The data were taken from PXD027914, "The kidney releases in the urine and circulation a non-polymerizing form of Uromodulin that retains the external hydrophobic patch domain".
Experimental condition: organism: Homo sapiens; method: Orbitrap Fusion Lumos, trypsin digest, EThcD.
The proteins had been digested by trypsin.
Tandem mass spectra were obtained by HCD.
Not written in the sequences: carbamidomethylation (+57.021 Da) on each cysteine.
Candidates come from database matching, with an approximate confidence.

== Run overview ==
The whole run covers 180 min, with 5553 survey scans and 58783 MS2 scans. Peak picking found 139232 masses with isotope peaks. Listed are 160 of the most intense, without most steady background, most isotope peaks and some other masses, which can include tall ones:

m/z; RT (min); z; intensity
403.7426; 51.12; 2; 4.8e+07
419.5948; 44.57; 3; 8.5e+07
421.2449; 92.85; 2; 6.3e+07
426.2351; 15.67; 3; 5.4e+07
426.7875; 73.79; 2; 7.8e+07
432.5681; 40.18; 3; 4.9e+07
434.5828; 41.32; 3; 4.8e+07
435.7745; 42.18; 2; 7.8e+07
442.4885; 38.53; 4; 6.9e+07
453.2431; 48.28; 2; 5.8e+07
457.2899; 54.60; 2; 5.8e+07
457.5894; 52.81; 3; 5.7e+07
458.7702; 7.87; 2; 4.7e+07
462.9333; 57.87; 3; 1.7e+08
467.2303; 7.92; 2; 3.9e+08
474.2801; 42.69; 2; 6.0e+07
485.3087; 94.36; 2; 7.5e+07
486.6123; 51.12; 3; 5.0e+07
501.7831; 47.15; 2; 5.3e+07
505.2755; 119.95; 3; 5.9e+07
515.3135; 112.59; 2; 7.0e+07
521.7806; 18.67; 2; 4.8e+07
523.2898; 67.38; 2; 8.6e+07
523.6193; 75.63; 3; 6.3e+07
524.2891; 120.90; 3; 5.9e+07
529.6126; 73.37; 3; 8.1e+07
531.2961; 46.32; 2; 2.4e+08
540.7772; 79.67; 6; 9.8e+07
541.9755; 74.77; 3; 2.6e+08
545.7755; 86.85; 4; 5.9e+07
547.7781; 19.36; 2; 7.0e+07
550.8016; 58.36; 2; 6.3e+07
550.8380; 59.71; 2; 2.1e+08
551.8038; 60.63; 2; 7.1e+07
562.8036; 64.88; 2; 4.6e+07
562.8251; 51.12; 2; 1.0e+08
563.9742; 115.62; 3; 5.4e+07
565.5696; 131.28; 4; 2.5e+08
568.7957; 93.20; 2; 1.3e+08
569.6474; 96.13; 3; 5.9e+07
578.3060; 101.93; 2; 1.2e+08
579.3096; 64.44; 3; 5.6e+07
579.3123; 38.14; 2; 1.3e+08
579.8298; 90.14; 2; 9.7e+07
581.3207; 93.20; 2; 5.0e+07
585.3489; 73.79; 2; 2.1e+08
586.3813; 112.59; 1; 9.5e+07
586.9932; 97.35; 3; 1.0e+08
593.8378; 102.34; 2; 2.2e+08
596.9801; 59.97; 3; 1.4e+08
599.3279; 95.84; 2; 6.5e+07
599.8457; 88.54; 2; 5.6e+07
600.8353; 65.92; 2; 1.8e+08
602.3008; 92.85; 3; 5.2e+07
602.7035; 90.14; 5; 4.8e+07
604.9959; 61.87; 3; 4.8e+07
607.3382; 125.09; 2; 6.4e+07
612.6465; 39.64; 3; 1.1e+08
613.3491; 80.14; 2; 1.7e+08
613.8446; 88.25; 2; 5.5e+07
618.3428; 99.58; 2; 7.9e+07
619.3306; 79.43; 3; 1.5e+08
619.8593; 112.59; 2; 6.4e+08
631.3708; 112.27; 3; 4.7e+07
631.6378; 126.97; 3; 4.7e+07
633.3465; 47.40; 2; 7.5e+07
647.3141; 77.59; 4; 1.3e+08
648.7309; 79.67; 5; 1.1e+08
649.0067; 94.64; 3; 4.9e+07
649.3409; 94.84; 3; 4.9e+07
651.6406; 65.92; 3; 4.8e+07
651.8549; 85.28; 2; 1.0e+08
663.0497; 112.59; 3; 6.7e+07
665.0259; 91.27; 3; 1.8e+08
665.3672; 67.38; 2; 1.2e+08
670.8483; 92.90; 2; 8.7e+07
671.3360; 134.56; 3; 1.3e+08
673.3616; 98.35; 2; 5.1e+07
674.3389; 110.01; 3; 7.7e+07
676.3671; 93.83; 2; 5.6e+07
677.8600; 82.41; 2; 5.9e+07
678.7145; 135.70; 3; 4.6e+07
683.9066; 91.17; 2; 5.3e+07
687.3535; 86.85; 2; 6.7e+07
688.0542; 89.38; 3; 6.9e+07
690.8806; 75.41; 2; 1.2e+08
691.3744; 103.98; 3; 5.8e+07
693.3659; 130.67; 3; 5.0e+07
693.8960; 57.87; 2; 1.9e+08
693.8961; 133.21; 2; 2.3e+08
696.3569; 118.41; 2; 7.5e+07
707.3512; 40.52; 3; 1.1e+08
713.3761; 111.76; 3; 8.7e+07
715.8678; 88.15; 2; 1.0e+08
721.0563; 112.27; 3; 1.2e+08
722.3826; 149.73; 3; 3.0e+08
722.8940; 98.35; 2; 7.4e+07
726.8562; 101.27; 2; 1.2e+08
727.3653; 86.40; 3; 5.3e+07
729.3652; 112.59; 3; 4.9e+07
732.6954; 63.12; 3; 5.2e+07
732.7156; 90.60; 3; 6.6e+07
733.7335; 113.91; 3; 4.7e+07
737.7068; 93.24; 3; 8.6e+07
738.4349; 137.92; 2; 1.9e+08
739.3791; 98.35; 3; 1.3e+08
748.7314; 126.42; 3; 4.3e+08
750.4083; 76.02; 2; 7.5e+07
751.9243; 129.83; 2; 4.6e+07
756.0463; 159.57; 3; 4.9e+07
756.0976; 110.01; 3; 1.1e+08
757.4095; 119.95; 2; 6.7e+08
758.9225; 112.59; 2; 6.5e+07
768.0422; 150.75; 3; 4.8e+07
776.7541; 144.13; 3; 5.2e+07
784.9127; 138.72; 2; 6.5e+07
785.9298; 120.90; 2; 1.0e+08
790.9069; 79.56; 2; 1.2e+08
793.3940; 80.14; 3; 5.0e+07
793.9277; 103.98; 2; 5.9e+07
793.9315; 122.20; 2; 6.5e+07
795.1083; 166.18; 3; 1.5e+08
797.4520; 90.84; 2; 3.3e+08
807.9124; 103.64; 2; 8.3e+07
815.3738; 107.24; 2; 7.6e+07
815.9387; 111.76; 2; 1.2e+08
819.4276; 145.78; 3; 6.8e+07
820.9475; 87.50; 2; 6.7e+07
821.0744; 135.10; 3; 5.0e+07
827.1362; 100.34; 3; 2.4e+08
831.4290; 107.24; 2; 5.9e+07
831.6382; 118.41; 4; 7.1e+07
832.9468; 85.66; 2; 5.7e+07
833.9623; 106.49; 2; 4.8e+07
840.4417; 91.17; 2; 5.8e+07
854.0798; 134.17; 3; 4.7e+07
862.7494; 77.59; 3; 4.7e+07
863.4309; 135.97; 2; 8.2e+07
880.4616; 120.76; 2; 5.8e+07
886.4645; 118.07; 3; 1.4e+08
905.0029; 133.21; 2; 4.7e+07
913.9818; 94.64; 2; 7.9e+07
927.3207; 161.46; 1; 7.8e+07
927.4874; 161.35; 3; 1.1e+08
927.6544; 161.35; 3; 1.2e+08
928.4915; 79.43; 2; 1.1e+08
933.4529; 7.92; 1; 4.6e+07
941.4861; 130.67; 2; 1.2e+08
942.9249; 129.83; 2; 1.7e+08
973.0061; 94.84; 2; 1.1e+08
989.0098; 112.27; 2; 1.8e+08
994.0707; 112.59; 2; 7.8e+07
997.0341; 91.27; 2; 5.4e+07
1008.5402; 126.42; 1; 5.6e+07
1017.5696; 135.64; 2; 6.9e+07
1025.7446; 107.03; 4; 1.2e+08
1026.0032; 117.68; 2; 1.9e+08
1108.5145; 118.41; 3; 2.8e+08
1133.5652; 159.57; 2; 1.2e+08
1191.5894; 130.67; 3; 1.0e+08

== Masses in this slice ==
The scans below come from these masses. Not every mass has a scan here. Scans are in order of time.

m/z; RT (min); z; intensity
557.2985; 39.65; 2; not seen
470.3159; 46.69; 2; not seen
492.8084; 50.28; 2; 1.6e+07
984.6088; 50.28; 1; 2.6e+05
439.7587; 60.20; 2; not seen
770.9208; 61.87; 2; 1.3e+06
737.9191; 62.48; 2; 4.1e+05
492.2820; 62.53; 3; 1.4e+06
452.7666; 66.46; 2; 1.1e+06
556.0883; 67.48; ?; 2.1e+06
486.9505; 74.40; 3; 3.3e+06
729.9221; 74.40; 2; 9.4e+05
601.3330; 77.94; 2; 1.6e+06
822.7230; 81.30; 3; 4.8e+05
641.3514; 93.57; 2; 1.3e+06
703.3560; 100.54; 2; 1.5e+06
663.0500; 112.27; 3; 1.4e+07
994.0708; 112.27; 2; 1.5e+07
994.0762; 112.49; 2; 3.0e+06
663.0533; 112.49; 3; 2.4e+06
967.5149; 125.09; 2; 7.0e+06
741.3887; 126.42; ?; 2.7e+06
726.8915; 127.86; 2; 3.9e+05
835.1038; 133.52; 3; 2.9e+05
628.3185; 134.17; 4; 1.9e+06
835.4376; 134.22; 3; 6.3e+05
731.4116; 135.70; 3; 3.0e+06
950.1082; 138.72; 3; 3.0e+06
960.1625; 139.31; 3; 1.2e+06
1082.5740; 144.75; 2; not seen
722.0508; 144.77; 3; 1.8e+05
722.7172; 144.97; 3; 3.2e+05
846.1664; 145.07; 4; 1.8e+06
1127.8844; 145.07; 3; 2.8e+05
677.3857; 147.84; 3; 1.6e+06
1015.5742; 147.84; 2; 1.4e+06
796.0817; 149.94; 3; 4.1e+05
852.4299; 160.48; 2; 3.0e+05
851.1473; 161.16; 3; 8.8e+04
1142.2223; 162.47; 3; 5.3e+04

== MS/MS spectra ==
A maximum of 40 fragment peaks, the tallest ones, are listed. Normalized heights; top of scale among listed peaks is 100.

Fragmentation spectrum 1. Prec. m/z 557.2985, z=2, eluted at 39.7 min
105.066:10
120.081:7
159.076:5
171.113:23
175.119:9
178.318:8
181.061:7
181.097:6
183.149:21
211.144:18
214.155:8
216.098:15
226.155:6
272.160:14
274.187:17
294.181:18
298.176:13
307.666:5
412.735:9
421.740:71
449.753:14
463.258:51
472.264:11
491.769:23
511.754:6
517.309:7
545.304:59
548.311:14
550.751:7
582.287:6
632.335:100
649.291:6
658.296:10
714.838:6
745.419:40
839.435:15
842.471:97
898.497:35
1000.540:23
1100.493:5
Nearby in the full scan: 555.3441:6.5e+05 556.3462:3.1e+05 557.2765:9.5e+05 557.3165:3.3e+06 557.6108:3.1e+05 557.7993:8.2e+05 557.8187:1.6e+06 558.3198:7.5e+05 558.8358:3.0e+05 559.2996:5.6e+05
Matches: {"SQPDNLAALGK": "weak"}
Peak labels:
216.10  b2
449.75  y9²⁺
898.50  y9

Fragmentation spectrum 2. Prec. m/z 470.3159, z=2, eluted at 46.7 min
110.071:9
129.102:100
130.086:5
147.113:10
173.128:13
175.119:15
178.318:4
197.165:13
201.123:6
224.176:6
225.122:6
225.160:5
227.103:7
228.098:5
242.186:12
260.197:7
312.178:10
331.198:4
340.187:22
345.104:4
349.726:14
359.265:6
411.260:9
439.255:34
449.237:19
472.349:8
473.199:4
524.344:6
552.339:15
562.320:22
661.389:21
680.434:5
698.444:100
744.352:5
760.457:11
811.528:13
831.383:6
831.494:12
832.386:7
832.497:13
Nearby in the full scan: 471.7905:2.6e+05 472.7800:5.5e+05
Matches: {"KLPELVIK": "very strong"}
Peak labels:
129.10  y1-H2O
130.09  y1-NH3
147.11  y1
224.18  b2-H2O
225.16  b2-NH3
242.19  b2
260.20  y2
340.19  LPE internal
349.73  y6²⁺
359.27  y3
439.26  PELV internal
472.35  y4
552.34  PELVI internal
680.43  b6
698.44  y6
811.53  y7
Probable second peptide in the scan: LSSALKDNDVAVVLHHR, 4+, precursor 469.26. Ions: y1 175.12, b2 201.12, y2 312.18, y3 449.24, y4 562.32, y5 661.39, y6 760.46, y7 831.49

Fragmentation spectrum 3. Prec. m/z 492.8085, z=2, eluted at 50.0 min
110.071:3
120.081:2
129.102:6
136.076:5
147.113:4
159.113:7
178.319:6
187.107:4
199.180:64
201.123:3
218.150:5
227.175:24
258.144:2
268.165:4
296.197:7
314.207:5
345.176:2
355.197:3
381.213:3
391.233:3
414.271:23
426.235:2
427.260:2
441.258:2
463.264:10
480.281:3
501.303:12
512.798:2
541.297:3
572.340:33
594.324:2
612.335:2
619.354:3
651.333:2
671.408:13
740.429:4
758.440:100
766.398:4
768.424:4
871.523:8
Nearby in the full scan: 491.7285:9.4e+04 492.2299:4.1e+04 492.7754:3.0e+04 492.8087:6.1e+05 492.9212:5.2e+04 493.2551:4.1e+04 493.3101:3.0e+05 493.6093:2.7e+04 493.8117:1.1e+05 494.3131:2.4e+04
Matches: {"LLSVASPVAK": "very strong"}
Peak labels:
129.10  y1-H2O
147.11  y1
159.11  SV-CO internal
187.11  SV internal
199.18  a2
201.12  y2-NH3
218.15  y2
227.18  b2
258.14  SVA internal
268.17  PVA internal
296.20  b3-H2O
314.21  b3
345.18  SVAS internal
355.20  VASP internal
414.27  y4
427.26  y9-H2O²⁺
501.30  y5
572.34  y6
671.41  y7
740.43  y8-H2O
758.44  y8
871.52  y9

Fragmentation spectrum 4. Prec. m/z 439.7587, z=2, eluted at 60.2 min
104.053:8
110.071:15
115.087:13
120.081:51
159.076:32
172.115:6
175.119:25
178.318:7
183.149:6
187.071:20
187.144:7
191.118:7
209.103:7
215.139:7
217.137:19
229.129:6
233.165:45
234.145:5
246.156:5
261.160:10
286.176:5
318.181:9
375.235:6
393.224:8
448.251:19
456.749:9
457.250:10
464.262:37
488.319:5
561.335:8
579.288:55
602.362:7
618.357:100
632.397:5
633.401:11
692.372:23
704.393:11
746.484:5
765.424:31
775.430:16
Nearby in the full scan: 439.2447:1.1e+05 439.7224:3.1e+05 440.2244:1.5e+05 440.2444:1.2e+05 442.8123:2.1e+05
Matches: {"LFGLTTAR": "very strong"}
Peak labels:
120.08  imm F
175.12  y1
187.14  LT-CO internal
215.14  LT internal
229.13  y2-NH3
233.17  a2
246.16  y2
261.16  b2
318.18  b3
448.25  y4
561.34  y5
618.36  y6
704.39  b7
765.42  y7

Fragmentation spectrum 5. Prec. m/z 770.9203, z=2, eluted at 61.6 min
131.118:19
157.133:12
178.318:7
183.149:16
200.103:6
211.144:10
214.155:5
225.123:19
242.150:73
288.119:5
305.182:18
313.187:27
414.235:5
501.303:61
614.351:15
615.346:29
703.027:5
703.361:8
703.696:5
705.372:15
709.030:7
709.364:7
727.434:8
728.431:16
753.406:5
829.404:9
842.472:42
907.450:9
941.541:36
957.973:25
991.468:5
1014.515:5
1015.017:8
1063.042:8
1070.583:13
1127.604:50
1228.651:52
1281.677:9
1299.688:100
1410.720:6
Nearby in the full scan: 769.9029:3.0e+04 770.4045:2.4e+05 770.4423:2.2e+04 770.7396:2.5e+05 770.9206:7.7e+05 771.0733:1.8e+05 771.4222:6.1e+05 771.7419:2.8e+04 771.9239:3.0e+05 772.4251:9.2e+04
Matches: {"IQATGEVNLNPVSAK": "weak", "LQATGEVNLNPVSAK": "weak"}
Peak labels, taking the likeliest candidate:
200.10  QA internal
214.16  a2
225.12  b2-NH3
242.15  b2
288.12  TGE internal
305.18  y3
313.19  b3
414.24  b4
501.30  y5
615.35  y6
705.37  y14-H2O²⁺
728.43  y7
842.47  y8
941.54  y9
1070.58  y10
1127.60  y11
1228.65  y12
1281.68  y13-H2O
1299.69  y13
1410.72  y14-NH3

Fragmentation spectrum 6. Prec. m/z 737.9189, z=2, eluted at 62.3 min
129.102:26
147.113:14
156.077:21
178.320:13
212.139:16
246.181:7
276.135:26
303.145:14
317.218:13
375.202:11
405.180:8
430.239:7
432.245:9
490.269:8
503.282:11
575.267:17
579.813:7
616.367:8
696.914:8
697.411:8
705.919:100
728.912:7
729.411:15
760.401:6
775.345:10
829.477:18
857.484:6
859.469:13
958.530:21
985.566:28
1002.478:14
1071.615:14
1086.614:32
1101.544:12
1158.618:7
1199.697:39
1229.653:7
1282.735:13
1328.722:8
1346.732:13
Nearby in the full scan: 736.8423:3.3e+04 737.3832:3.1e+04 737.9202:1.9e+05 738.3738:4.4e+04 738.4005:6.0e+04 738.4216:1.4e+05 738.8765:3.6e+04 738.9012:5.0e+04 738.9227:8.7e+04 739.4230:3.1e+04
Matches: {"KM(ox)LTGVNVLADAVK": "very strong"}
Peak labels:
129.10  y1-H2O
147.11  y1
212.14  b2-CH4SO
246.18  y2
276.14  b2
317.22  y3
430.24  b8²⁺
432.25  y4
490.27  b4
503.28  y5
579.81  b11²⁺
616.37  y6
705.92  p-CH4SO²⁺
728.91  p-H2O²⁺
729.41  p-NH3²⁺
760.40  b7
829.48  y8
859.47  b8
985.57  y10
1086.61  y11
1158.62  b11
1199.70  y12
1229.65  b12
1282.74  y13-CH4SO
1328.72  b13
1346.73  y13

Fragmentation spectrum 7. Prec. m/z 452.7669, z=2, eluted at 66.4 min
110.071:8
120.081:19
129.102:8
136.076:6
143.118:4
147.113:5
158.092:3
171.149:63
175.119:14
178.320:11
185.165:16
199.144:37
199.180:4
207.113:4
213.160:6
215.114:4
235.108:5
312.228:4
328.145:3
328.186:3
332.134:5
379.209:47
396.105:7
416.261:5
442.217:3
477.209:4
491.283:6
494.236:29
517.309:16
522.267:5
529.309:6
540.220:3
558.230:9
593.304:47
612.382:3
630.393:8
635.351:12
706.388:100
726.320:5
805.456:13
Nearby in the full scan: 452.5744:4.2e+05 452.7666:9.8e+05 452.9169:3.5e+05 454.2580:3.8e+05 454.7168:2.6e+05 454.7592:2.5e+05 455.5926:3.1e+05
Matches: {"VVIVDFGR": "very strong"}
Peak labels:
120.08  imm F
158.09  y1-NH3
171.15  a2
175.12  y1
185.17  VI-CO internal
199.14  b2
213.16  VI internal
215.11  y2-NH3
312.23  b3
328.19  IVD internal
379.21  y3
477.21  y4-NH3
494.24  y4
593.30  y5
706.39  y6
805.46  y7

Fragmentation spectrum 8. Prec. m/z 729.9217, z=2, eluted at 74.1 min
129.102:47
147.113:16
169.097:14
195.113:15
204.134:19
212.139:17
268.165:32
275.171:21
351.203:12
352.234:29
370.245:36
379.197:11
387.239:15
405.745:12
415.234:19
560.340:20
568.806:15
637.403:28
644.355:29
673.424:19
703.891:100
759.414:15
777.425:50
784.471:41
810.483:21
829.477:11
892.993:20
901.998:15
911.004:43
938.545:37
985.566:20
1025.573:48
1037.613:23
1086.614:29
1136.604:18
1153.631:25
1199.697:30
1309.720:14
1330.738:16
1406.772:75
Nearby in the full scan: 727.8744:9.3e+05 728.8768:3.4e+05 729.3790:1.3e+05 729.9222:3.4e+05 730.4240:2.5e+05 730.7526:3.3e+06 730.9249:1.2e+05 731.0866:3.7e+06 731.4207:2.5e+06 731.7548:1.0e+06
Relative to scan 6, this peptide measures about 15.99 Da lighter. Recurring here: that scan's y1, y8, y10, y11 and y12. Shifted by that mass: scan 6's y13 to 1330.74.
Matches: {"KMLTGVNVLADAVK": "strong"}
Peak labels:
129.10  y1-H2O
147.11  y1
829.48  y8
938.55  b9-H2O
985.57  y10
1086.61  y11
1199.70  y12
1330.74  y13

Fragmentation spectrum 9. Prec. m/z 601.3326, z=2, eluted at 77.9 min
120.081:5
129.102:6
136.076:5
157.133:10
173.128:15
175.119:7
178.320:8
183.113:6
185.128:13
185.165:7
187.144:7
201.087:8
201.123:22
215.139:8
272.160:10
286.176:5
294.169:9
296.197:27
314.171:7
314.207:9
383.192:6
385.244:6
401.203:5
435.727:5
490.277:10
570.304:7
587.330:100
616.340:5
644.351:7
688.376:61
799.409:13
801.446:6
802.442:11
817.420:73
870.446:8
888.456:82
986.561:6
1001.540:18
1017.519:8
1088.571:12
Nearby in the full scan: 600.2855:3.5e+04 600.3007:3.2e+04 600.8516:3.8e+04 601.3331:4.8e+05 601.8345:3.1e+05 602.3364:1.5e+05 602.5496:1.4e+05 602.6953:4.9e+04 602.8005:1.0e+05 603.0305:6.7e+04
Matches: {"LSLAETPPAFR": "very strong"}
Peak labels:
120.08  imm F
157.13  LA-CO internal
173.13  a2
175.12  y1
183.11  b2-H2O
185.13  LA internal
201.09  AE internal
201.12  b2
272.16  SLA internal
294.17  y5²⁺
296.20  b3-H2O
314.17  LAE internal
314.21  b3
385.24  b4
401.20  SLAE internal
435.73  y8-H2O²⁺
490.28  y4
570.30  y5-NH3
587.33  y5
688.38  y6
799.41  y7-H2O
817.42  y7
870.45  y8-H2O
888.46  y8
1001.54  y9
1088.57  y10

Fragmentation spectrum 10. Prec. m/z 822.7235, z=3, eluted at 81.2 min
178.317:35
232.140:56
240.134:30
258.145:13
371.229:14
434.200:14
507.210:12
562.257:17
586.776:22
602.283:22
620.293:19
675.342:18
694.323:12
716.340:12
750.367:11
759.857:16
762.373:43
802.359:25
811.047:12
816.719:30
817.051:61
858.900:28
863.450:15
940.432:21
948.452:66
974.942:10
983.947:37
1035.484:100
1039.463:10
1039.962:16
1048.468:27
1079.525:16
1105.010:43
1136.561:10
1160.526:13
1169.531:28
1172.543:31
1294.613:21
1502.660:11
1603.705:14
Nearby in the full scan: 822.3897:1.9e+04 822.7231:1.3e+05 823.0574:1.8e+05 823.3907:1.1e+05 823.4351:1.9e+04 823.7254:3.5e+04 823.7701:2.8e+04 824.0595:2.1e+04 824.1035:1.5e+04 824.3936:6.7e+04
Matches: {"KELESYLTDNTHSWSLQSDGR": "very strong"}
Peak labels:
232.14  y2
240.13  b2-H2O
258.15  b2
371.23  b3
434.20  y4
562.26  y5
586.78  y10²⁺
675.34  y6
694.32  y12²⁺
716.34  b12²⁺
750.37  b6
759.86  b13²⁺
762.37  y7
802.36  y14²⁺
816.72  p-H2O³⁺
817.05  p-NH3³⁺
858.90  y15²⁺
863.45  b7
940.43  y16²⁺
948.45  y8
974.94  y17-H2O²⁺
983.95  y17²⁺
1035.48  y9
1039.46  y18-H2O²⁺
1039.96  y18-NH3²⁺
1048.47  y18²⁺
1079.53  b9
1105.01  y19²⁺
1160.53  y20-H2O²⁺
1169.53  y20²⁺
1172.54  y10
1294.61  b11
1502.66  y13
1603.71  y14

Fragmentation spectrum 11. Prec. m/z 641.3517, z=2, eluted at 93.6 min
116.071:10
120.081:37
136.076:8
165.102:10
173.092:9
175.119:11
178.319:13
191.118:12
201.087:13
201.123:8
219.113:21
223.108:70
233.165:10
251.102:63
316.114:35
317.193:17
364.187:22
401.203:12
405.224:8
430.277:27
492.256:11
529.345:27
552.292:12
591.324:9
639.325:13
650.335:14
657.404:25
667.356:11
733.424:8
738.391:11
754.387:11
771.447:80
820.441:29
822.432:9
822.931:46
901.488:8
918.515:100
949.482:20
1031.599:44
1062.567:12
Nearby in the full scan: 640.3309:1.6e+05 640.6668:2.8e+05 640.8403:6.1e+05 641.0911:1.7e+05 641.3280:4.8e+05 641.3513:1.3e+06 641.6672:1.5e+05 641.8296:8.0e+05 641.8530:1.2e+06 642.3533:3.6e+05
Matches: {"SYLFNQVLAAR": "very strong"}
Peak labels:
120.08  imm F
136.08  imm Y
175.12  y1
223.11  a2
251.10  b2
317.19  y3
364.19  b3
430.28  y4
529.35  y5
657.40  y6
771.45  y7
901.49  y8-NH3
918.52  y8
1031.60  y9
Probable second peptide in the scan: FALEGISDTLSK, 2+, precursor 640.84. Ions: b2 219.11, y6 650.34, y8 820.44, y9 949.48, y10 1062.57

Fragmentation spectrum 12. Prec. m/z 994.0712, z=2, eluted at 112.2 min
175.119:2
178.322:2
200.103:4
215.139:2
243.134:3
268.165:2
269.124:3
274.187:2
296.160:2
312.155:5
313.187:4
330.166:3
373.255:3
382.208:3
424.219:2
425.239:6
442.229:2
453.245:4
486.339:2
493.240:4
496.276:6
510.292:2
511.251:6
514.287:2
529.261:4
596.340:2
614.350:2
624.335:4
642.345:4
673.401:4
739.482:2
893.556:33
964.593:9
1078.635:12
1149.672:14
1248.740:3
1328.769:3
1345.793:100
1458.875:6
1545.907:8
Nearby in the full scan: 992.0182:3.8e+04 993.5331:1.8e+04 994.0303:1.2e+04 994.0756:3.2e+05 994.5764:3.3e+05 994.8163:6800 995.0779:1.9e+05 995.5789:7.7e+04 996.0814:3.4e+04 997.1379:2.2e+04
Matches: {"ELAQSLPVANAPGPGVIVVR": "very strong"}
Peak labels:
175.12  y1
200.10  AQ internal
215.14  a2
243.13  b2
268.17  PVA internal
274.19  y2
296.16  b3-H2O
313.19  LAQ internal
373.26  y3
382.21  PVAN internal
424.22  b4-H2O
442.23  b4
453.25  PVANA internal
486.34  y4
511.25  b5-H2O
529.26  b5
614.35  a6
624.34  b6-H2O
642.35  b6
673.40  y14²⁺
739.48  y7
893.56  y9
964.59  y10
1078.64  y11
1149.67  y12
1248.74  y13
1328.77  y14-NH3
1345.79  y14
1458.88  y15
1545.91  y16

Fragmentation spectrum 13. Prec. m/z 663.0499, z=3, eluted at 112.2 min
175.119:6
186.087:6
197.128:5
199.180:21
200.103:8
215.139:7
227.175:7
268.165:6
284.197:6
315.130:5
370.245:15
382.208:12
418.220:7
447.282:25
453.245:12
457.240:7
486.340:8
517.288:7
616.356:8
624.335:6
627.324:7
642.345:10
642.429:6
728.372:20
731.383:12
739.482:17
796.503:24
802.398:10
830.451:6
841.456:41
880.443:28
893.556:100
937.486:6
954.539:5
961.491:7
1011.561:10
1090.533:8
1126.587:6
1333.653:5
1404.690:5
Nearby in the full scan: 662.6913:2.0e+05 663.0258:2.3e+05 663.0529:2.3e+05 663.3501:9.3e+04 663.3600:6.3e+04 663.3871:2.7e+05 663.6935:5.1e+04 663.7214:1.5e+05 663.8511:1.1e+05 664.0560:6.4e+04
The same neutral mass as scan 12, in a different charge state and at about the same time. Recurring here: scan 12's b6, y1, y4, y7 and y9.
Matches: {"ELAQSLPVANAPGPGVIVVR": "strong"}
Peak labels:
175.12  y1
186.09  AN internal
197.13  PV internal
200.10  AQ internal
215.14  a2
268.17  PVA internal
370.25  y7²⁺
382.21  PVAN internal
447.28  y9²⁺
453.25  PVANA internal
486.34  y4
616.36  y13-NH3²⁺
624.34  b6-H2O
642.35  b6
642.43  y6
739.48  y7
796.50  y8
893.56  y9

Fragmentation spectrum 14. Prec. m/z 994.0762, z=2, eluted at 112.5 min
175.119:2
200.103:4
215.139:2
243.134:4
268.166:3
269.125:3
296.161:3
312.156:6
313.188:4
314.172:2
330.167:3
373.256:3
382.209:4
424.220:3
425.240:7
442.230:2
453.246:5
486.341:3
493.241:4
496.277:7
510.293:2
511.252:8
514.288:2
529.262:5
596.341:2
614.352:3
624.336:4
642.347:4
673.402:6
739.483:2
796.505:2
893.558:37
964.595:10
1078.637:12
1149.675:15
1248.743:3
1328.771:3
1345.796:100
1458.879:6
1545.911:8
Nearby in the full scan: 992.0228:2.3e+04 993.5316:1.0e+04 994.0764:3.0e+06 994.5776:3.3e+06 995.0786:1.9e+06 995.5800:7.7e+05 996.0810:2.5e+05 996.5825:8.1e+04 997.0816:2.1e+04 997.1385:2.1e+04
Same neutral mass as scan 13, in a different charge state and at about the same time. Recurring here: that scan's b6, y1, y4, y7, y8 and y9.
Matches: {"ELAQSLPVANAPGPGVIVVR": "very strong"}
Peak labels:
175.12  y1
200.10  AQ internal
215.14  a2
243.13  b2
268.17  PVA internal
296.16  b3-H2O
313.19  LAQ internal
314.17  b3
373.26  y3
382.21  PVAN internal
424.22  b4-H2O
442.23  b4
453.25  PVANA internal
486.34  y4
511.25  b5-H2O
529.26  b5
614.35  a6
624.34  b6-H2O
642.35  b6
673.40  y14²⁺
739.48  y7
796.51  y8
893.56  y9
964.60  y10
1078.64  y11
1149.68  y12
1248.74  y13
1328.77  y14-NH3
1345.80  y14
1458.88  y15
1545.91  y16

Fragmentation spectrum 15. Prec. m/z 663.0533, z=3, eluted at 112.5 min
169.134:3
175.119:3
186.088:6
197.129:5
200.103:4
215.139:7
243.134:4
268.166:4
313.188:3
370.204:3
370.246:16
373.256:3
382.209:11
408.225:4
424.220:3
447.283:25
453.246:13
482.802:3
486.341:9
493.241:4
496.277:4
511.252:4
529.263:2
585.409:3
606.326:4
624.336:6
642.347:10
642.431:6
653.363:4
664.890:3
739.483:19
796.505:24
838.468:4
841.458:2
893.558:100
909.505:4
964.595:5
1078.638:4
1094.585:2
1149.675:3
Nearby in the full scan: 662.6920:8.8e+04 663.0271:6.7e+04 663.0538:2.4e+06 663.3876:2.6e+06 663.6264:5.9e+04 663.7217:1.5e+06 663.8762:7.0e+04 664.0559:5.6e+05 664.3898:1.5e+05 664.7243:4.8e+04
Same neutral mass as scan 14, at another charge and at about the same time. The peaks in common include that scan's y3, y4, y7, y8, y9, y10, y11 and y12.
Matches: {"ELAQSLPVANAPGPGVIVVR": "very strong"}
Peak labels:
169.13  PV-CO internal
175.12  y1
186.09  AN internal
197.13  PV internal
200.10  AQ internal
215.14  a2
243.13  b2
268.17  PVA internal
313.19  LAQ internal
370.25  y7²⁺
373.26  y3
382.21  PVAN internal
408.23  PGPGV internal
424.22  b4-H2O
447.28  y9²⁺
453.25  PVANA internal
482.80  y10²⁺
486.34  y4
511.25  b5-H2O
529.26  b5
585.41  y5
624.34  b6-H2O
642.35  b6
642.43  y6
664.89  y14-NH3²⁺
739.48  y7
796.51  y8
838.47  b8
893.56  y9
909.51  b9
964.60  y10
1078.64  y11
1094.59  b11
1149.68  y12

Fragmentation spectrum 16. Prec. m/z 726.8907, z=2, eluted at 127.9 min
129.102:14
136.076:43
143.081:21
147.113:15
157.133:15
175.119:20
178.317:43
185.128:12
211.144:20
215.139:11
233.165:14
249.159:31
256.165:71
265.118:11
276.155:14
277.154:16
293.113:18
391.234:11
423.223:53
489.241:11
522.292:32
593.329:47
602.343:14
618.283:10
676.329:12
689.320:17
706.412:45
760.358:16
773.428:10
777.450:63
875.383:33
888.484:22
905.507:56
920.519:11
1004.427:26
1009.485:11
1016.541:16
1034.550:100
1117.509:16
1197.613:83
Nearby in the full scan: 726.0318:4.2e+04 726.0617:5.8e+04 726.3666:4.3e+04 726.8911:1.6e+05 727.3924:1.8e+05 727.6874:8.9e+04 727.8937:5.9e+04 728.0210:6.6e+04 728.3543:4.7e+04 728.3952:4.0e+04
Matches: {"AALYEQALAVFEK": "very strong"}
Peak labels:
129.10  y1-H2O
136.08  imm Y
143.08  b2
147.11  y1
157.13  AL-CO internal
185.13  AL internal
249.16  LY-CO internal
256.17  b3
265.12  YE-CO internal
276.16  y2
277.15  LY internal
293.11  YE internal
423.22  y3
522.29  y4
593.33  y5
676.33  b6
706.41  y6
777.45  y7
888.48  y8-NH3
905.51  y8
1016.54  y9-H2O
1034.55  y9
1197.61  y10

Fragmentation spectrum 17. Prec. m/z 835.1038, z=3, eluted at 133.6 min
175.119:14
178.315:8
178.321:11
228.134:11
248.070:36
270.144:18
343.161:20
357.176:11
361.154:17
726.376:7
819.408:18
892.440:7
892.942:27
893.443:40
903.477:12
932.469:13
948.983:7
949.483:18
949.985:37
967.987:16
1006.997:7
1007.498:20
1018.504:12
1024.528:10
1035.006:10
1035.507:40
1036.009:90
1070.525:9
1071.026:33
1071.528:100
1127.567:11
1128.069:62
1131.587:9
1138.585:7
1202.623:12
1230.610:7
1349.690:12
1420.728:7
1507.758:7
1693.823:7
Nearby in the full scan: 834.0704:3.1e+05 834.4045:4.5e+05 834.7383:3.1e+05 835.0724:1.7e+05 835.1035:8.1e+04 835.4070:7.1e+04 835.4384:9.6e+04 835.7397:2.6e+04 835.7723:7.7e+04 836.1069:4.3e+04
Matches: {"VQDLLAGIDASAFAIDGEEKAEIK": "very strong"}
Peak labels:
228.13  b2
343.16  b3
903.48  y8
932.47  y18²⁺
967.99  y19²⁺
1018.50  y9
1024.53  y20²⁺
1131.59  y10
1138.59  y22²⁺
1202.62  y11
1349.69  y12
1420.73  y13
1507.76  y14
1693.82  y16

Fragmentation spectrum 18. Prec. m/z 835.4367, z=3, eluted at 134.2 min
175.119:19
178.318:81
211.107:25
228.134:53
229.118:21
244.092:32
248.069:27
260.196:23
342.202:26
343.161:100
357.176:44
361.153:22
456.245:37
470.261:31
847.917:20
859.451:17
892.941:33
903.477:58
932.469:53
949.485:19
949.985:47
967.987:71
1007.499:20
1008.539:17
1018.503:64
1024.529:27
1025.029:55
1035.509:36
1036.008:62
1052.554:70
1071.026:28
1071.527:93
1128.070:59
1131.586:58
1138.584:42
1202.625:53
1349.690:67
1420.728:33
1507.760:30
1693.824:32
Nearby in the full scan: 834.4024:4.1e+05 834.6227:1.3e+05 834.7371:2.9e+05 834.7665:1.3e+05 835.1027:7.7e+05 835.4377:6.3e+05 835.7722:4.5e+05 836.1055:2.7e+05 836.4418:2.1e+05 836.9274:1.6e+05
Matches: {"VQDLLAGIDASAFAIDGEEKAEIK selected as M+1": "very strong"}
Peak labels:
211.11  b2-NH3
228.13  b2
229.12  DL internal
244.09  QD internal
260.20  y2
342.20  DLL internal
343.16  b3
357.18  QDL internal
456.25  b4
470.26  QDLL internal
903.48  y8
932.47  y18²⁺
967.99  y19²⁺
1018.50  y9
1024.53  y20²⁺
1025.03  y20²⁺ isotope
1131.59  y10
1138.58  y22²⁺
1202.63  y11
1349.69  y12
1420.73  y13
1507.76  y14
1693.82  y16

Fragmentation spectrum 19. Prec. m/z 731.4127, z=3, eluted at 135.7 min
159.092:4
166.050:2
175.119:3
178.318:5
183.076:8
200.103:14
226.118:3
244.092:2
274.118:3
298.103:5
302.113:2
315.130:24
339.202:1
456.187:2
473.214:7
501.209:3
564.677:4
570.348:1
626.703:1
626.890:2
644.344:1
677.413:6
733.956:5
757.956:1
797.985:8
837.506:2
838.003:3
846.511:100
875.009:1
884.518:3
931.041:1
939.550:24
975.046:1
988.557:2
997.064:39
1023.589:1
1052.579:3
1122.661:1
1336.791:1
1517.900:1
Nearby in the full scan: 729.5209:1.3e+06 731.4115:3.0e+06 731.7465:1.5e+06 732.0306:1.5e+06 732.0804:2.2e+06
Matches: {"AQDWPQLTIVRPSLLLGER": "very strong"}
Peak labels:
159.09  imm W
175.12  y1
183.08  b2-NH3
200.10  b2
226.12  PQ internal
244.09  QD internal
274.12  DW-CO internal
298.10  b3-NH3
302.11  DW internal
315.13  b3
339.20  PQL internal
473.21  a4
501.21  b4
570.35  y10²⁺
626.70  y16³⁺
626.89  y11²⁺
677.41  y12²⁺
733.96  y13²⁺
797.99  y14²⁺
837.51  y15-H2O²⁺
838.00  y15-NH3²⁺
846.51  y15²⁺
884.52  y8
931.04  y16-NH3²⁺
939.55  y16²⁺
988.56  y17-NH3²⁺
997.06  y17²⁺
1023.59  y9-NH3
1052.58  y18-NH3²⁺
1122.66  y10-NH3
1336.79  y12-NH3

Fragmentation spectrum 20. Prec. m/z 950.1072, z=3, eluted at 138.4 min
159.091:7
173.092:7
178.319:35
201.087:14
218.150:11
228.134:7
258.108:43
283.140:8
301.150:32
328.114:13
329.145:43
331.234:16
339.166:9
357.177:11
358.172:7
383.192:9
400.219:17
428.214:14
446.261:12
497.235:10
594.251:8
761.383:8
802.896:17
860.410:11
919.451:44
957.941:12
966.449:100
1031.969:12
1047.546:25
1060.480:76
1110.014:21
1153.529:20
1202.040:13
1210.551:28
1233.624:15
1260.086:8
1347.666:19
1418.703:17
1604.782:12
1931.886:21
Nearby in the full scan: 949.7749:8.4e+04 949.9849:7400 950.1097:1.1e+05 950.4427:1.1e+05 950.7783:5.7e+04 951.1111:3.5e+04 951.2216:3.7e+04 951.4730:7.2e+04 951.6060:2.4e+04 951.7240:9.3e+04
Matches: {"AEGAVNSVGMPDDWANWKGTWEDLAK selected as M+1": "strong"}
Peak labels:
159.09  imm W
173.09  a2
201.09  b2
218.15  y2
228.13  GAV internal
258.11  b3
301.15  a4
328.11  PDD internal
329.15  b4
331.23  y3
357.18  EGAV internal
358.17  NSVG internal
400.22  a5
428.21  b5
446.26  y4
761.38  y6
802.90  y13²⁺
860.41  y14²⁺
919.45  y8
957.94  y16-NH3²⁺
966.45  y16²⁺
1031.97  y17²⁺
1047.55  y9
1060.48  y18²⁺
1110.01  y19²⁺
1153.53  y20²⁺
1202.04  y21-NH3²⁺
1210.55  y21²⁺
1233.62  y10
1260.09  y22²⁺
1347.67  y11
1418.70  y12
1604.78  y13
1931.89  y16

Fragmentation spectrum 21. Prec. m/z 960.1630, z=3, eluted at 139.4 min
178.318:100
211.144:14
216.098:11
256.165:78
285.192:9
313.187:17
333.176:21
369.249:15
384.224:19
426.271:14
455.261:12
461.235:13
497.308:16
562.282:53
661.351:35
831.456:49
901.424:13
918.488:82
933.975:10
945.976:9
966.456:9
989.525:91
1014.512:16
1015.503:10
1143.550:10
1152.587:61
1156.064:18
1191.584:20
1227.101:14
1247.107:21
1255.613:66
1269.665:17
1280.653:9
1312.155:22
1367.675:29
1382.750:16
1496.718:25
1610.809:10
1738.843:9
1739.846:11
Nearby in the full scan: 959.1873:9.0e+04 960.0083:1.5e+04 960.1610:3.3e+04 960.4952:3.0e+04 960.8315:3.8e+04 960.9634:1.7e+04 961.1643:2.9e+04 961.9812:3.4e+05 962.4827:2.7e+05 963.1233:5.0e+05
Matches: {"AAIIGAATDEVKEIESQYASGLVTQGEK": "very strong"}
Peak labels:
216.10  SQ internal
256.17  b3
313.19  IGAA internal
333.18  y3
369.25  b4
426.27  b5
461.24  y4
497.31  b6
562.28  y5
661.35  y6
831.46  y8
918.49  y9
933.98  y17²⁺
989.53  y10
1015.50  b20-H2O²⁺
1152.59  y11
1156.06  y21²⁺
1191.58  y22²⁺
1227.10  y23²⁺
1247.11  y24-NH3²⁺
1255.61  y24²⁺
1269.67  b13
1280.65  y12
1312.16  y25²⁺
1367.68  y13
1382.75  b14
1496.72  y14
1738.84  y16
1739.85  y16 isotope

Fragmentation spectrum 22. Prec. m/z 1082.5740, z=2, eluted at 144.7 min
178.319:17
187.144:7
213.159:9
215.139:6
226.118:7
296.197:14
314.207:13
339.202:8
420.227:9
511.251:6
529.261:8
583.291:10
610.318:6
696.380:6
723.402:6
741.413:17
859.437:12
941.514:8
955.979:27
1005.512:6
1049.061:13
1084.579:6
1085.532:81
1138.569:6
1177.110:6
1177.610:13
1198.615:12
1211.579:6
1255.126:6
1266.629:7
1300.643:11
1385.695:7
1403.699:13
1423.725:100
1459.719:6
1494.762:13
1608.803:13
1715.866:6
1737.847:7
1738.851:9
Matches: {"VLTIENAPQIPEYLYCLK": "moderate", "VLTLENAPQIPEYLYCLK": "very weak"}
Peak labels, taking the likeliest candidate:
187.14  LT-CO internal
213.16  b2
215.14  LT internal
226.12  PQ internal
296.20  b3-H2O
314.21  b3
339.20  PQI internal
420.23  y3
583.29  y4
696.38  y5
723.40  b7-H2O
741.41  b7
859.44  y6
1085.53  y8
1198.62  y9
1423.73  y11
1494.76  y12
1608.80  y13
1737.85  y14
1738.85  y14 isotope

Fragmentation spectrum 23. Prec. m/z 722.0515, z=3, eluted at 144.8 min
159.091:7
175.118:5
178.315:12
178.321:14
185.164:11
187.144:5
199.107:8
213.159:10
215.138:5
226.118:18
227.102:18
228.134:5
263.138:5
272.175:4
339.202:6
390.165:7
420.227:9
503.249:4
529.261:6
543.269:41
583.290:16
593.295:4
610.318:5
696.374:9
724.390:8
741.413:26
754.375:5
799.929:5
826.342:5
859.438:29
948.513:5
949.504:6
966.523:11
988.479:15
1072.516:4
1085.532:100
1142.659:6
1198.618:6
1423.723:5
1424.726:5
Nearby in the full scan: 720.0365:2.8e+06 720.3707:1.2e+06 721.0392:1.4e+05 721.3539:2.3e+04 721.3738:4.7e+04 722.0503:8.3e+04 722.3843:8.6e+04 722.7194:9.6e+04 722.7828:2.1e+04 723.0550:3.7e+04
Matches: {"VLTIENAPQIPEYLYCLK": "moderate", "VLTLENAPQIPEYLYCLK": "very weak"}
Peak labels, taking the likeliest candidate:
185.16  a2
187.14  LT-CO internal
199.11  PE-CO internal
213.16  b2
215.14  LT internal
226.12  PQ internal
227.10  PE internal
339.20  PQI internal
390.17  PEY internal
420.23  y3
503.25  IPEY internal
543.27  y8²⁺
583.29  y4
696.37  y5
724.39  b7-NH3
741.41  b7
826.34  PEYLYC internal
859.44  y6
948.51  b9-H2O
949.50  b9-NH3
966.52  b9
988.48  y7
1085.53  y8
1198.62  y9
1423.72  y11
1424.73  y11 isotope

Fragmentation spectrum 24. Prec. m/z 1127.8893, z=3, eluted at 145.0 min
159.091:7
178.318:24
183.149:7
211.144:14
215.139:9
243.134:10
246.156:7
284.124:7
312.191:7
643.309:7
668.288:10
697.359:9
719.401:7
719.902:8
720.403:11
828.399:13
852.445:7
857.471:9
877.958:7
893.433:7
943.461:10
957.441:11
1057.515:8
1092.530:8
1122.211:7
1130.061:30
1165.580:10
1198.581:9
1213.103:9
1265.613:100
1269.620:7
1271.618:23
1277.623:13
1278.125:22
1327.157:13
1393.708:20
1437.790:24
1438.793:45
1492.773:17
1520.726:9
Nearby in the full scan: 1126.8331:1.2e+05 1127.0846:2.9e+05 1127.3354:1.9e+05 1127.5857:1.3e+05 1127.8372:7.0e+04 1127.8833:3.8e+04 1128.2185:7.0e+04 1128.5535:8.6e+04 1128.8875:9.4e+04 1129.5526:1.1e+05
Matches: {"GNWQDKVEGLAAGADDYVVKPFQFEELEAR": "strong"}
Peak labels:
159.09  imm W
215.14  EL-CO internal
243.13  EL internal
246.16  y2
697.36  y11²⁺
828.40  b7
877.96  y14²⁺
893.43  y7
957.44  b8
1092.53  y19²⁺
1122.21  p-NH3³⁺
1198.58  b11
1213.10  y22²⁺
1265.61  y10
1269.62  b12
1277.62  y23²⁺
1278.13  y23²⁺ isotope
1327.16  y24²⁺
1393.71  y11
1492.77  y12

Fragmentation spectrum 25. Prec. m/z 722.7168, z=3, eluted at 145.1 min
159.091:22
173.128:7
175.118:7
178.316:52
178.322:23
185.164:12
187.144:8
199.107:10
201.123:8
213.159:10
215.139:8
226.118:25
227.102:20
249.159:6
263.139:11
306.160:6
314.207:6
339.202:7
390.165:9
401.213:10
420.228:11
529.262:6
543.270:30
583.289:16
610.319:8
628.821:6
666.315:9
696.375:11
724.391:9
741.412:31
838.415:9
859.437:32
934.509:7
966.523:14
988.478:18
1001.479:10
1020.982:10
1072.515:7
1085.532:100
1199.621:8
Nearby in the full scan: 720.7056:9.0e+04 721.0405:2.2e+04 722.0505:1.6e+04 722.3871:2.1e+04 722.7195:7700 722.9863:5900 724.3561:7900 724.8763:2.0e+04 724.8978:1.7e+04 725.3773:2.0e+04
Matches: {"VLTLENAPQIPEYLYCLK selected as M+2": "weak", "VLTIENAPQIPEYLYCLK selected as M+2": "weak"}
Peak labels, taking the likeliest candidate:
185.16  a2
187.14  LT-CO internal
199.11  PE-CO internal
213.16  b2
215.14  LT internal
226.12  PQ internal
227.10  PE internal
314.21  b3
339.20  PQI internal
390.17  PEY internal
420.23  y3
543.27  y8²⁺
583.29  y4
666.32  PEYLY internal
696.38  y5
724.39  b7-NH3
741.41  b7
859.44  y6
966.52  b9
988.48  y7
1085.53  y8

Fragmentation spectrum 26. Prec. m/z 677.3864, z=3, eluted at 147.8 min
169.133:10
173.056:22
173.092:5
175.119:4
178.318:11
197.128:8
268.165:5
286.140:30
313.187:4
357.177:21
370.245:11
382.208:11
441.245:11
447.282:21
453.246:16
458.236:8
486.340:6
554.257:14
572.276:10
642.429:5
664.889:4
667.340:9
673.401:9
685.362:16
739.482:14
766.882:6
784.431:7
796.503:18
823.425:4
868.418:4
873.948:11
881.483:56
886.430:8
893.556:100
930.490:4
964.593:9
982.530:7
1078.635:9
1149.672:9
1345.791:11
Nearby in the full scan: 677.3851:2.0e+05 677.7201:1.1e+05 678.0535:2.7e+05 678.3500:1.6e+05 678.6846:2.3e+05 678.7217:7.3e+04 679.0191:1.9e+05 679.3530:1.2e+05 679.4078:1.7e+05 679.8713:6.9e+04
Relative to scan 15, this peptide measures about 43.00 Da heavier. Recurring here: that scan's y7, y7²⁺, y8, y9, y9²⁺, y10, y11 and y12. Moved by the same mass: scan 15's b2 to 286.14.
Matches: {"(carb)-ELAQSLPVANAPGPGVIVVR": "strong"}
Peak labels:
169.13  PV-CO internal
173.06  b1
175.12  y1
197.13  PV internal
268.17  PVA internal
286.14  b2
313.19  LAQ internal
357.18  b3
370.25  y7²⁺
382.21  PVAN internal
447.28  y9²⁺
453.25  PVANA internal
486.34  y4
554.26  b5-H2O
642.43  y6
664.89  y14-NH3²⁺
667.34  b6-H2O
673.40  y14²⁺
739.48  y7
796.50  y8
893.56  y9
964.59  y10
1078.64  y11
1149.67  y12
1345.79  y14

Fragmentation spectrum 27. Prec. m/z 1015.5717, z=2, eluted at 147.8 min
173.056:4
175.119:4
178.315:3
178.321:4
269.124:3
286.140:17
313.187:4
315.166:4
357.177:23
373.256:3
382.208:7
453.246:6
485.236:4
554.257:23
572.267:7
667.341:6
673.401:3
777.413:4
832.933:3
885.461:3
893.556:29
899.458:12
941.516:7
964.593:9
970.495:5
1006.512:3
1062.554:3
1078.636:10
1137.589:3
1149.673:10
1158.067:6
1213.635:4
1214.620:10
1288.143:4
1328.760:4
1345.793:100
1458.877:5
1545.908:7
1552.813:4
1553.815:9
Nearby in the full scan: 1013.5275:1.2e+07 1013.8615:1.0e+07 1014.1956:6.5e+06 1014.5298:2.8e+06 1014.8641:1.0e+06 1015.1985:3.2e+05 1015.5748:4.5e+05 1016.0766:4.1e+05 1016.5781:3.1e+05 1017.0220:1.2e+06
Same neutral mass as scan 26, at another charge and at about the same time. Recurring here: scan 26's b3, y1, y9, y10, y11, y12, y14 and y14²⁺.
Matches: {"(carb)-ELAQSLPVANAPGPGVIVVR": "strong"}
Peak labels:
173.06  b1
175.12  y1
286.14  b2
313.19  LAQ internal
357.18  b3
373.26  y3
382.21  PVAN internal
453.25  PVANA internal
485.24  b4
554.26  b5-H2O
572.27  b5
667.34  b6-H2O
673.40  y14²⁺
893.56  y9
964.59  y10
1078.64  y11
1137.59  b11
1149.67  y12
1328.76  y14-NH3
1345.79  y14
1458.88  y15
1545.91  y16

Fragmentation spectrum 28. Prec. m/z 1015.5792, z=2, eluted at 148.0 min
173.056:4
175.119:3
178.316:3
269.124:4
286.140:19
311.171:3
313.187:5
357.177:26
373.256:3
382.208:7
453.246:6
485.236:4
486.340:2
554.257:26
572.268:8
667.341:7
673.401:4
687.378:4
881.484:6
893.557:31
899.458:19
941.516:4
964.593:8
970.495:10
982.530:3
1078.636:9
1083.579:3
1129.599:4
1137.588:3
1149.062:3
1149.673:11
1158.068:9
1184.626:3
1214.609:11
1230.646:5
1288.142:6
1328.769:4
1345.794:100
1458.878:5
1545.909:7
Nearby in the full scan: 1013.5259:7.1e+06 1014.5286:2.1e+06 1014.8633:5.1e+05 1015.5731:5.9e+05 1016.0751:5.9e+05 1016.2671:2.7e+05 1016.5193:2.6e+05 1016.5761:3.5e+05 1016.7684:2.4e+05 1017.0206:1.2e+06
The same neutral mass as scan 26, at another charge and at about the same time. The peaks in common include that scan's y1, y4, y9, y10, y11, y12, y14 and y14²⁺.
Matches: {"(carb)-ELAQSLPVANAPGPGVIVVR": "strong"}
Peak labels:
173.06  b1
175.12  y1
286.14  b2
311.17  GPGV internal
313.19  LAQ internal
357.18  b3
373.26  y3
382.21  PVAN internal
453.25  PVANA internal
485.24  b4
486.34  y4
554.26  b5-H2O
572.27  b5
667.34  b6-H2O
673.40  y14²⁺
893.56  y9
964.59  y10
1078.64  y11
1137.59  b11
1149.67  y12
1328.77  y14-NH3
1345.79  y14
1458.88  y15
1545.91  y16

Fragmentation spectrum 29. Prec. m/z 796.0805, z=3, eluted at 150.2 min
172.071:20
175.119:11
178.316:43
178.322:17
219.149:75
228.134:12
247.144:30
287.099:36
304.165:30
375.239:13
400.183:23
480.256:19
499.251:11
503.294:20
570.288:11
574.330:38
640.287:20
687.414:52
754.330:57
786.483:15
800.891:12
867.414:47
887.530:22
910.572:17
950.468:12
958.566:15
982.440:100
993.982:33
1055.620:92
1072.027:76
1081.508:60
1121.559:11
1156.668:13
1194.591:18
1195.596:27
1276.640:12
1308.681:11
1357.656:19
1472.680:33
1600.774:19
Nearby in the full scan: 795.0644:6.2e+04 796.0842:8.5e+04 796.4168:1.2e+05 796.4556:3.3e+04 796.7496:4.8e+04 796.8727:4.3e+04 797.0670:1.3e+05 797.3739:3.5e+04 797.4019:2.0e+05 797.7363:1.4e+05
Matches: {"NGDIVALDGVEM(ox)TPATVLATLNR": "very strong"}
Peak labels:
172.07  b2
175.12  y1
287.10  b3
400.18  b4
499.25  b5
503.29  y4
570.29  b6
574.33  y5
687.41  y6
786.48  y7
887.53  y8
958.57  y9
1055.62  y10
1156.67  y11
Probable second peptide in the scan: FVGVSEAVKDYLVDLNCGFTR, 3+, precursor 797.07. Ions: b2 247.14, b3 304.17, y4 480.26, y5 640.29, y6 754.33, y7 867.41, y8 982.44, y9 1081.51, y10 1194.59, b11 1195.60, b12 1308.68, y11 1357.66, y12 1472.68, y13 1600.77

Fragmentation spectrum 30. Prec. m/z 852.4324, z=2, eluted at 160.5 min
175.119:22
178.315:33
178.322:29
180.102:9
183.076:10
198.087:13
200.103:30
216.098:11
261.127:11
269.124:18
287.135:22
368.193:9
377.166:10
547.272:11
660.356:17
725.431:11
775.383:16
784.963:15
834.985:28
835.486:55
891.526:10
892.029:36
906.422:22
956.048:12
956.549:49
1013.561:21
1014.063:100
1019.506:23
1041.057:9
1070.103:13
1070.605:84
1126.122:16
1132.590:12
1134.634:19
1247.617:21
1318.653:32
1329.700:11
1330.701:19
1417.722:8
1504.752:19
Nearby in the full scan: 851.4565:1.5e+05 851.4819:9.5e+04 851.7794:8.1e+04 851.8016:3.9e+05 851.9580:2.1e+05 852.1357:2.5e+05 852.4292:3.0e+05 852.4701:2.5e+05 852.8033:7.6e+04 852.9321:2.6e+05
Matches: {"AQSVADLLMDLGIDDK": "very strong"}
Peak labels:
183.08  b2-NH3
200.10  b2
269.12  b3-H2O
287.14  b3
368.19  b4-H2O
377.17  y3
547.27  y5
660.36  y6
775.38  y7
906.42  y8
1019.51  y9
1132.59  y10
1247.62  y11
1318.65  y12
1417.72  y13
1504.75  y14

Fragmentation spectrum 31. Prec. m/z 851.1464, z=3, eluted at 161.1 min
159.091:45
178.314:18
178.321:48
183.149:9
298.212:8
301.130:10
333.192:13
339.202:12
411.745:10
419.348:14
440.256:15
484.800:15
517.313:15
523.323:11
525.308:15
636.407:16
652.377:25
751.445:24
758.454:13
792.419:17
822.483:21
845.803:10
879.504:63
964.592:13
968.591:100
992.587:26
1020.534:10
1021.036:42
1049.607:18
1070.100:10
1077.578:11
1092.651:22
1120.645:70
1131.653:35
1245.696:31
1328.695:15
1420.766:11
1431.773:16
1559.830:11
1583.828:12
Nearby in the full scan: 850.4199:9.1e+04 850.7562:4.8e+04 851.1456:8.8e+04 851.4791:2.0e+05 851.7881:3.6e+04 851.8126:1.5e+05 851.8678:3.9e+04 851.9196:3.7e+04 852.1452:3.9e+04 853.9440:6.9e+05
Matches: {"REPLGVVAGIGAWNYPIQIALWK": "very strong"}
Peak labels:
159.09  imm W
298.21  IAL internal
301.13  WN internal
333.19  y2
339.20  PIQ internal
411.75  b8²⁺
440.26  b9²⁺
484.80  y8²⁺
517.31  y4
523.32  PIQIA internal
525.31  b11²⁺
636.41  PIQIAL internal
652.38  b6
751.45  b7
758.45  y6
792.42  b15²⁺
822.48  b8
879.50  b9
964.59  a10
968.59  y8
992.59  b10
1049.61  b11
1092.65  a12
1120.65  b12
1131.65  y9
1245.70  y10
1420.77  b14
1431.77  y11
1559.83  y13
1583.83  b15

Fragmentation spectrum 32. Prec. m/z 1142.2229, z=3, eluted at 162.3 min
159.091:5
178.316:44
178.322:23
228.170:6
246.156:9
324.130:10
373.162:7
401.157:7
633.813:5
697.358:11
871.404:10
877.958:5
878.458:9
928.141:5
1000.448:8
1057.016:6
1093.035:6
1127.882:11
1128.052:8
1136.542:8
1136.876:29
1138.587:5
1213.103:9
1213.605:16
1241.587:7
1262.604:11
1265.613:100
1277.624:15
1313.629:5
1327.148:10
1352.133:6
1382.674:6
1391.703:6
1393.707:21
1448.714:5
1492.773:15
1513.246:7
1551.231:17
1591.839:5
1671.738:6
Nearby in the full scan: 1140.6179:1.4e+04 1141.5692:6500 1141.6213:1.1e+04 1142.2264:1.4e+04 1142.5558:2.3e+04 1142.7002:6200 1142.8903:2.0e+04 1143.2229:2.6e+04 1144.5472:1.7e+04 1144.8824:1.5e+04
Matches: {"(carb)-GNWQDKVEGLAAGADDYVVKPFQFEELEAR": "very weak"}
Peak labels:
159.09  imm W
228.17  KV internal
246.16  y2
373.16  a3
401.16  b3
697.36  y11²⁺
871.40  b7
877.96  y14²⁺
878.46  y14²⁺ isotope
1000.45  b8
1057.02  y18²⁺
1128.05  y20²⁺
1136.54  p-NH3³⁺
1136.88  p-NH3³⁺ isotope
1213.10  y22²⁺
1213.61  y22²⁺ isotope
1241.59  b11
1265.61  y10
1277.62  y23²⁺
1327.15  y24²⁺
1393.71  y11
1448.71  y26²⁺
1492.77  y12
1591.84  y13

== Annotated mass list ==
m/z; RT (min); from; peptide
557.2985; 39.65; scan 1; SQPDNLAALGK (uncertain)
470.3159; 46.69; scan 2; KLPELVIK
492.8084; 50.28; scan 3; LLSVASPVAK
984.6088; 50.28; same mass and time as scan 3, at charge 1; LLSVASPVAK
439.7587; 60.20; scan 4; LFGLTTAR
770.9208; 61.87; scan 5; IQATGEVNLNPVSAK (I or L uncertain)
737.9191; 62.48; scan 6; KM(ox)LTGVNVLADAVK
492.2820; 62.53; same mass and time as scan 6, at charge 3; KM(ox)LTGVNVLADAVK
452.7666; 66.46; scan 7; VVIVDFGR
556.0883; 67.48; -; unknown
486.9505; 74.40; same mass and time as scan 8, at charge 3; KMLTGVNVLADAVK
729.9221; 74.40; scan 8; KMLTGVNVLADAVK
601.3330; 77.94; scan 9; LSLAETPPAFR
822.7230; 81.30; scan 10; KELESYLTDNTHSWSLQSDGR
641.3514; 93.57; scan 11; SYLFNQVLAAR
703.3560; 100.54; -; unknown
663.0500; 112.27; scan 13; ELAQSLPVANAPGPGVIVVR
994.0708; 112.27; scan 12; ELAQSLPVANAPGPGVIVVR
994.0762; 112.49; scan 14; ELAQSLPVANAPGPGVIVVR
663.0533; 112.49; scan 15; ELAQSLPVANAPGPGVIVVR
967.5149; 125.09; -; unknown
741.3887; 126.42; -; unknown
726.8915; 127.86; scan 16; AALYEQALAVFEK
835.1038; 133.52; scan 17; VQDLLAGIDASAFAIDGEEKAEIK
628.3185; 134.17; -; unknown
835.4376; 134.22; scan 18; VQDLLAGIDASAFAIDGEEKAEIK selected as M+1
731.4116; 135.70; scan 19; AQDWPQLTIVRPSLLLGER
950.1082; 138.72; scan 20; AEGAVNSVGMPDDWANWKGTWEDLAK selected as M+1
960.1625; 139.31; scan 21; AAIIGAATDEVKEIESQYASGLVTQGEK
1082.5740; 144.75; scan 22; VLTIENAPQIPEYLYCLK (I or L uncertain)
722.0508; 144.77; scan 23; VLTIENAPQIPEYLYCLK (I or L uncertain)
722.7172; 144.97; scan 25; VLTLENAPQIPEYLYCLK selected as M+2 (I or L uncertain)
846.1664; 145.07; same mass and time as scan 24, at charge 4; GNWQDKVEGLAAGADDYVVKPFQFEELEAR
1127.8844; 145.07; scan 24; GNWQDKVEGLAAGADDYVVKPFQFEELEAR
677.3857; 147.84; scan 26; (carb)-ELAQSLPVANAPGPGVIVVR
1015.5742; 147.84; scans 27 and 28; (carb)-ELAQSLPVANAPGPGVIVVR
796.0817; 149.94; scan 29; NGDIVALDGVEM(ox)TPATVLATLNR
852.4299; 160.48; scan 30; AQSVADLLMDLGIDDK
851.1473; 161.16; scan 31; REPLGVVAGIGAWNYPIQIALWK
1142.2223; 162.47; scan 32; (carb)-GNWQDKVEGLAAGADDYVVKPFQFEELEAR (only a guess)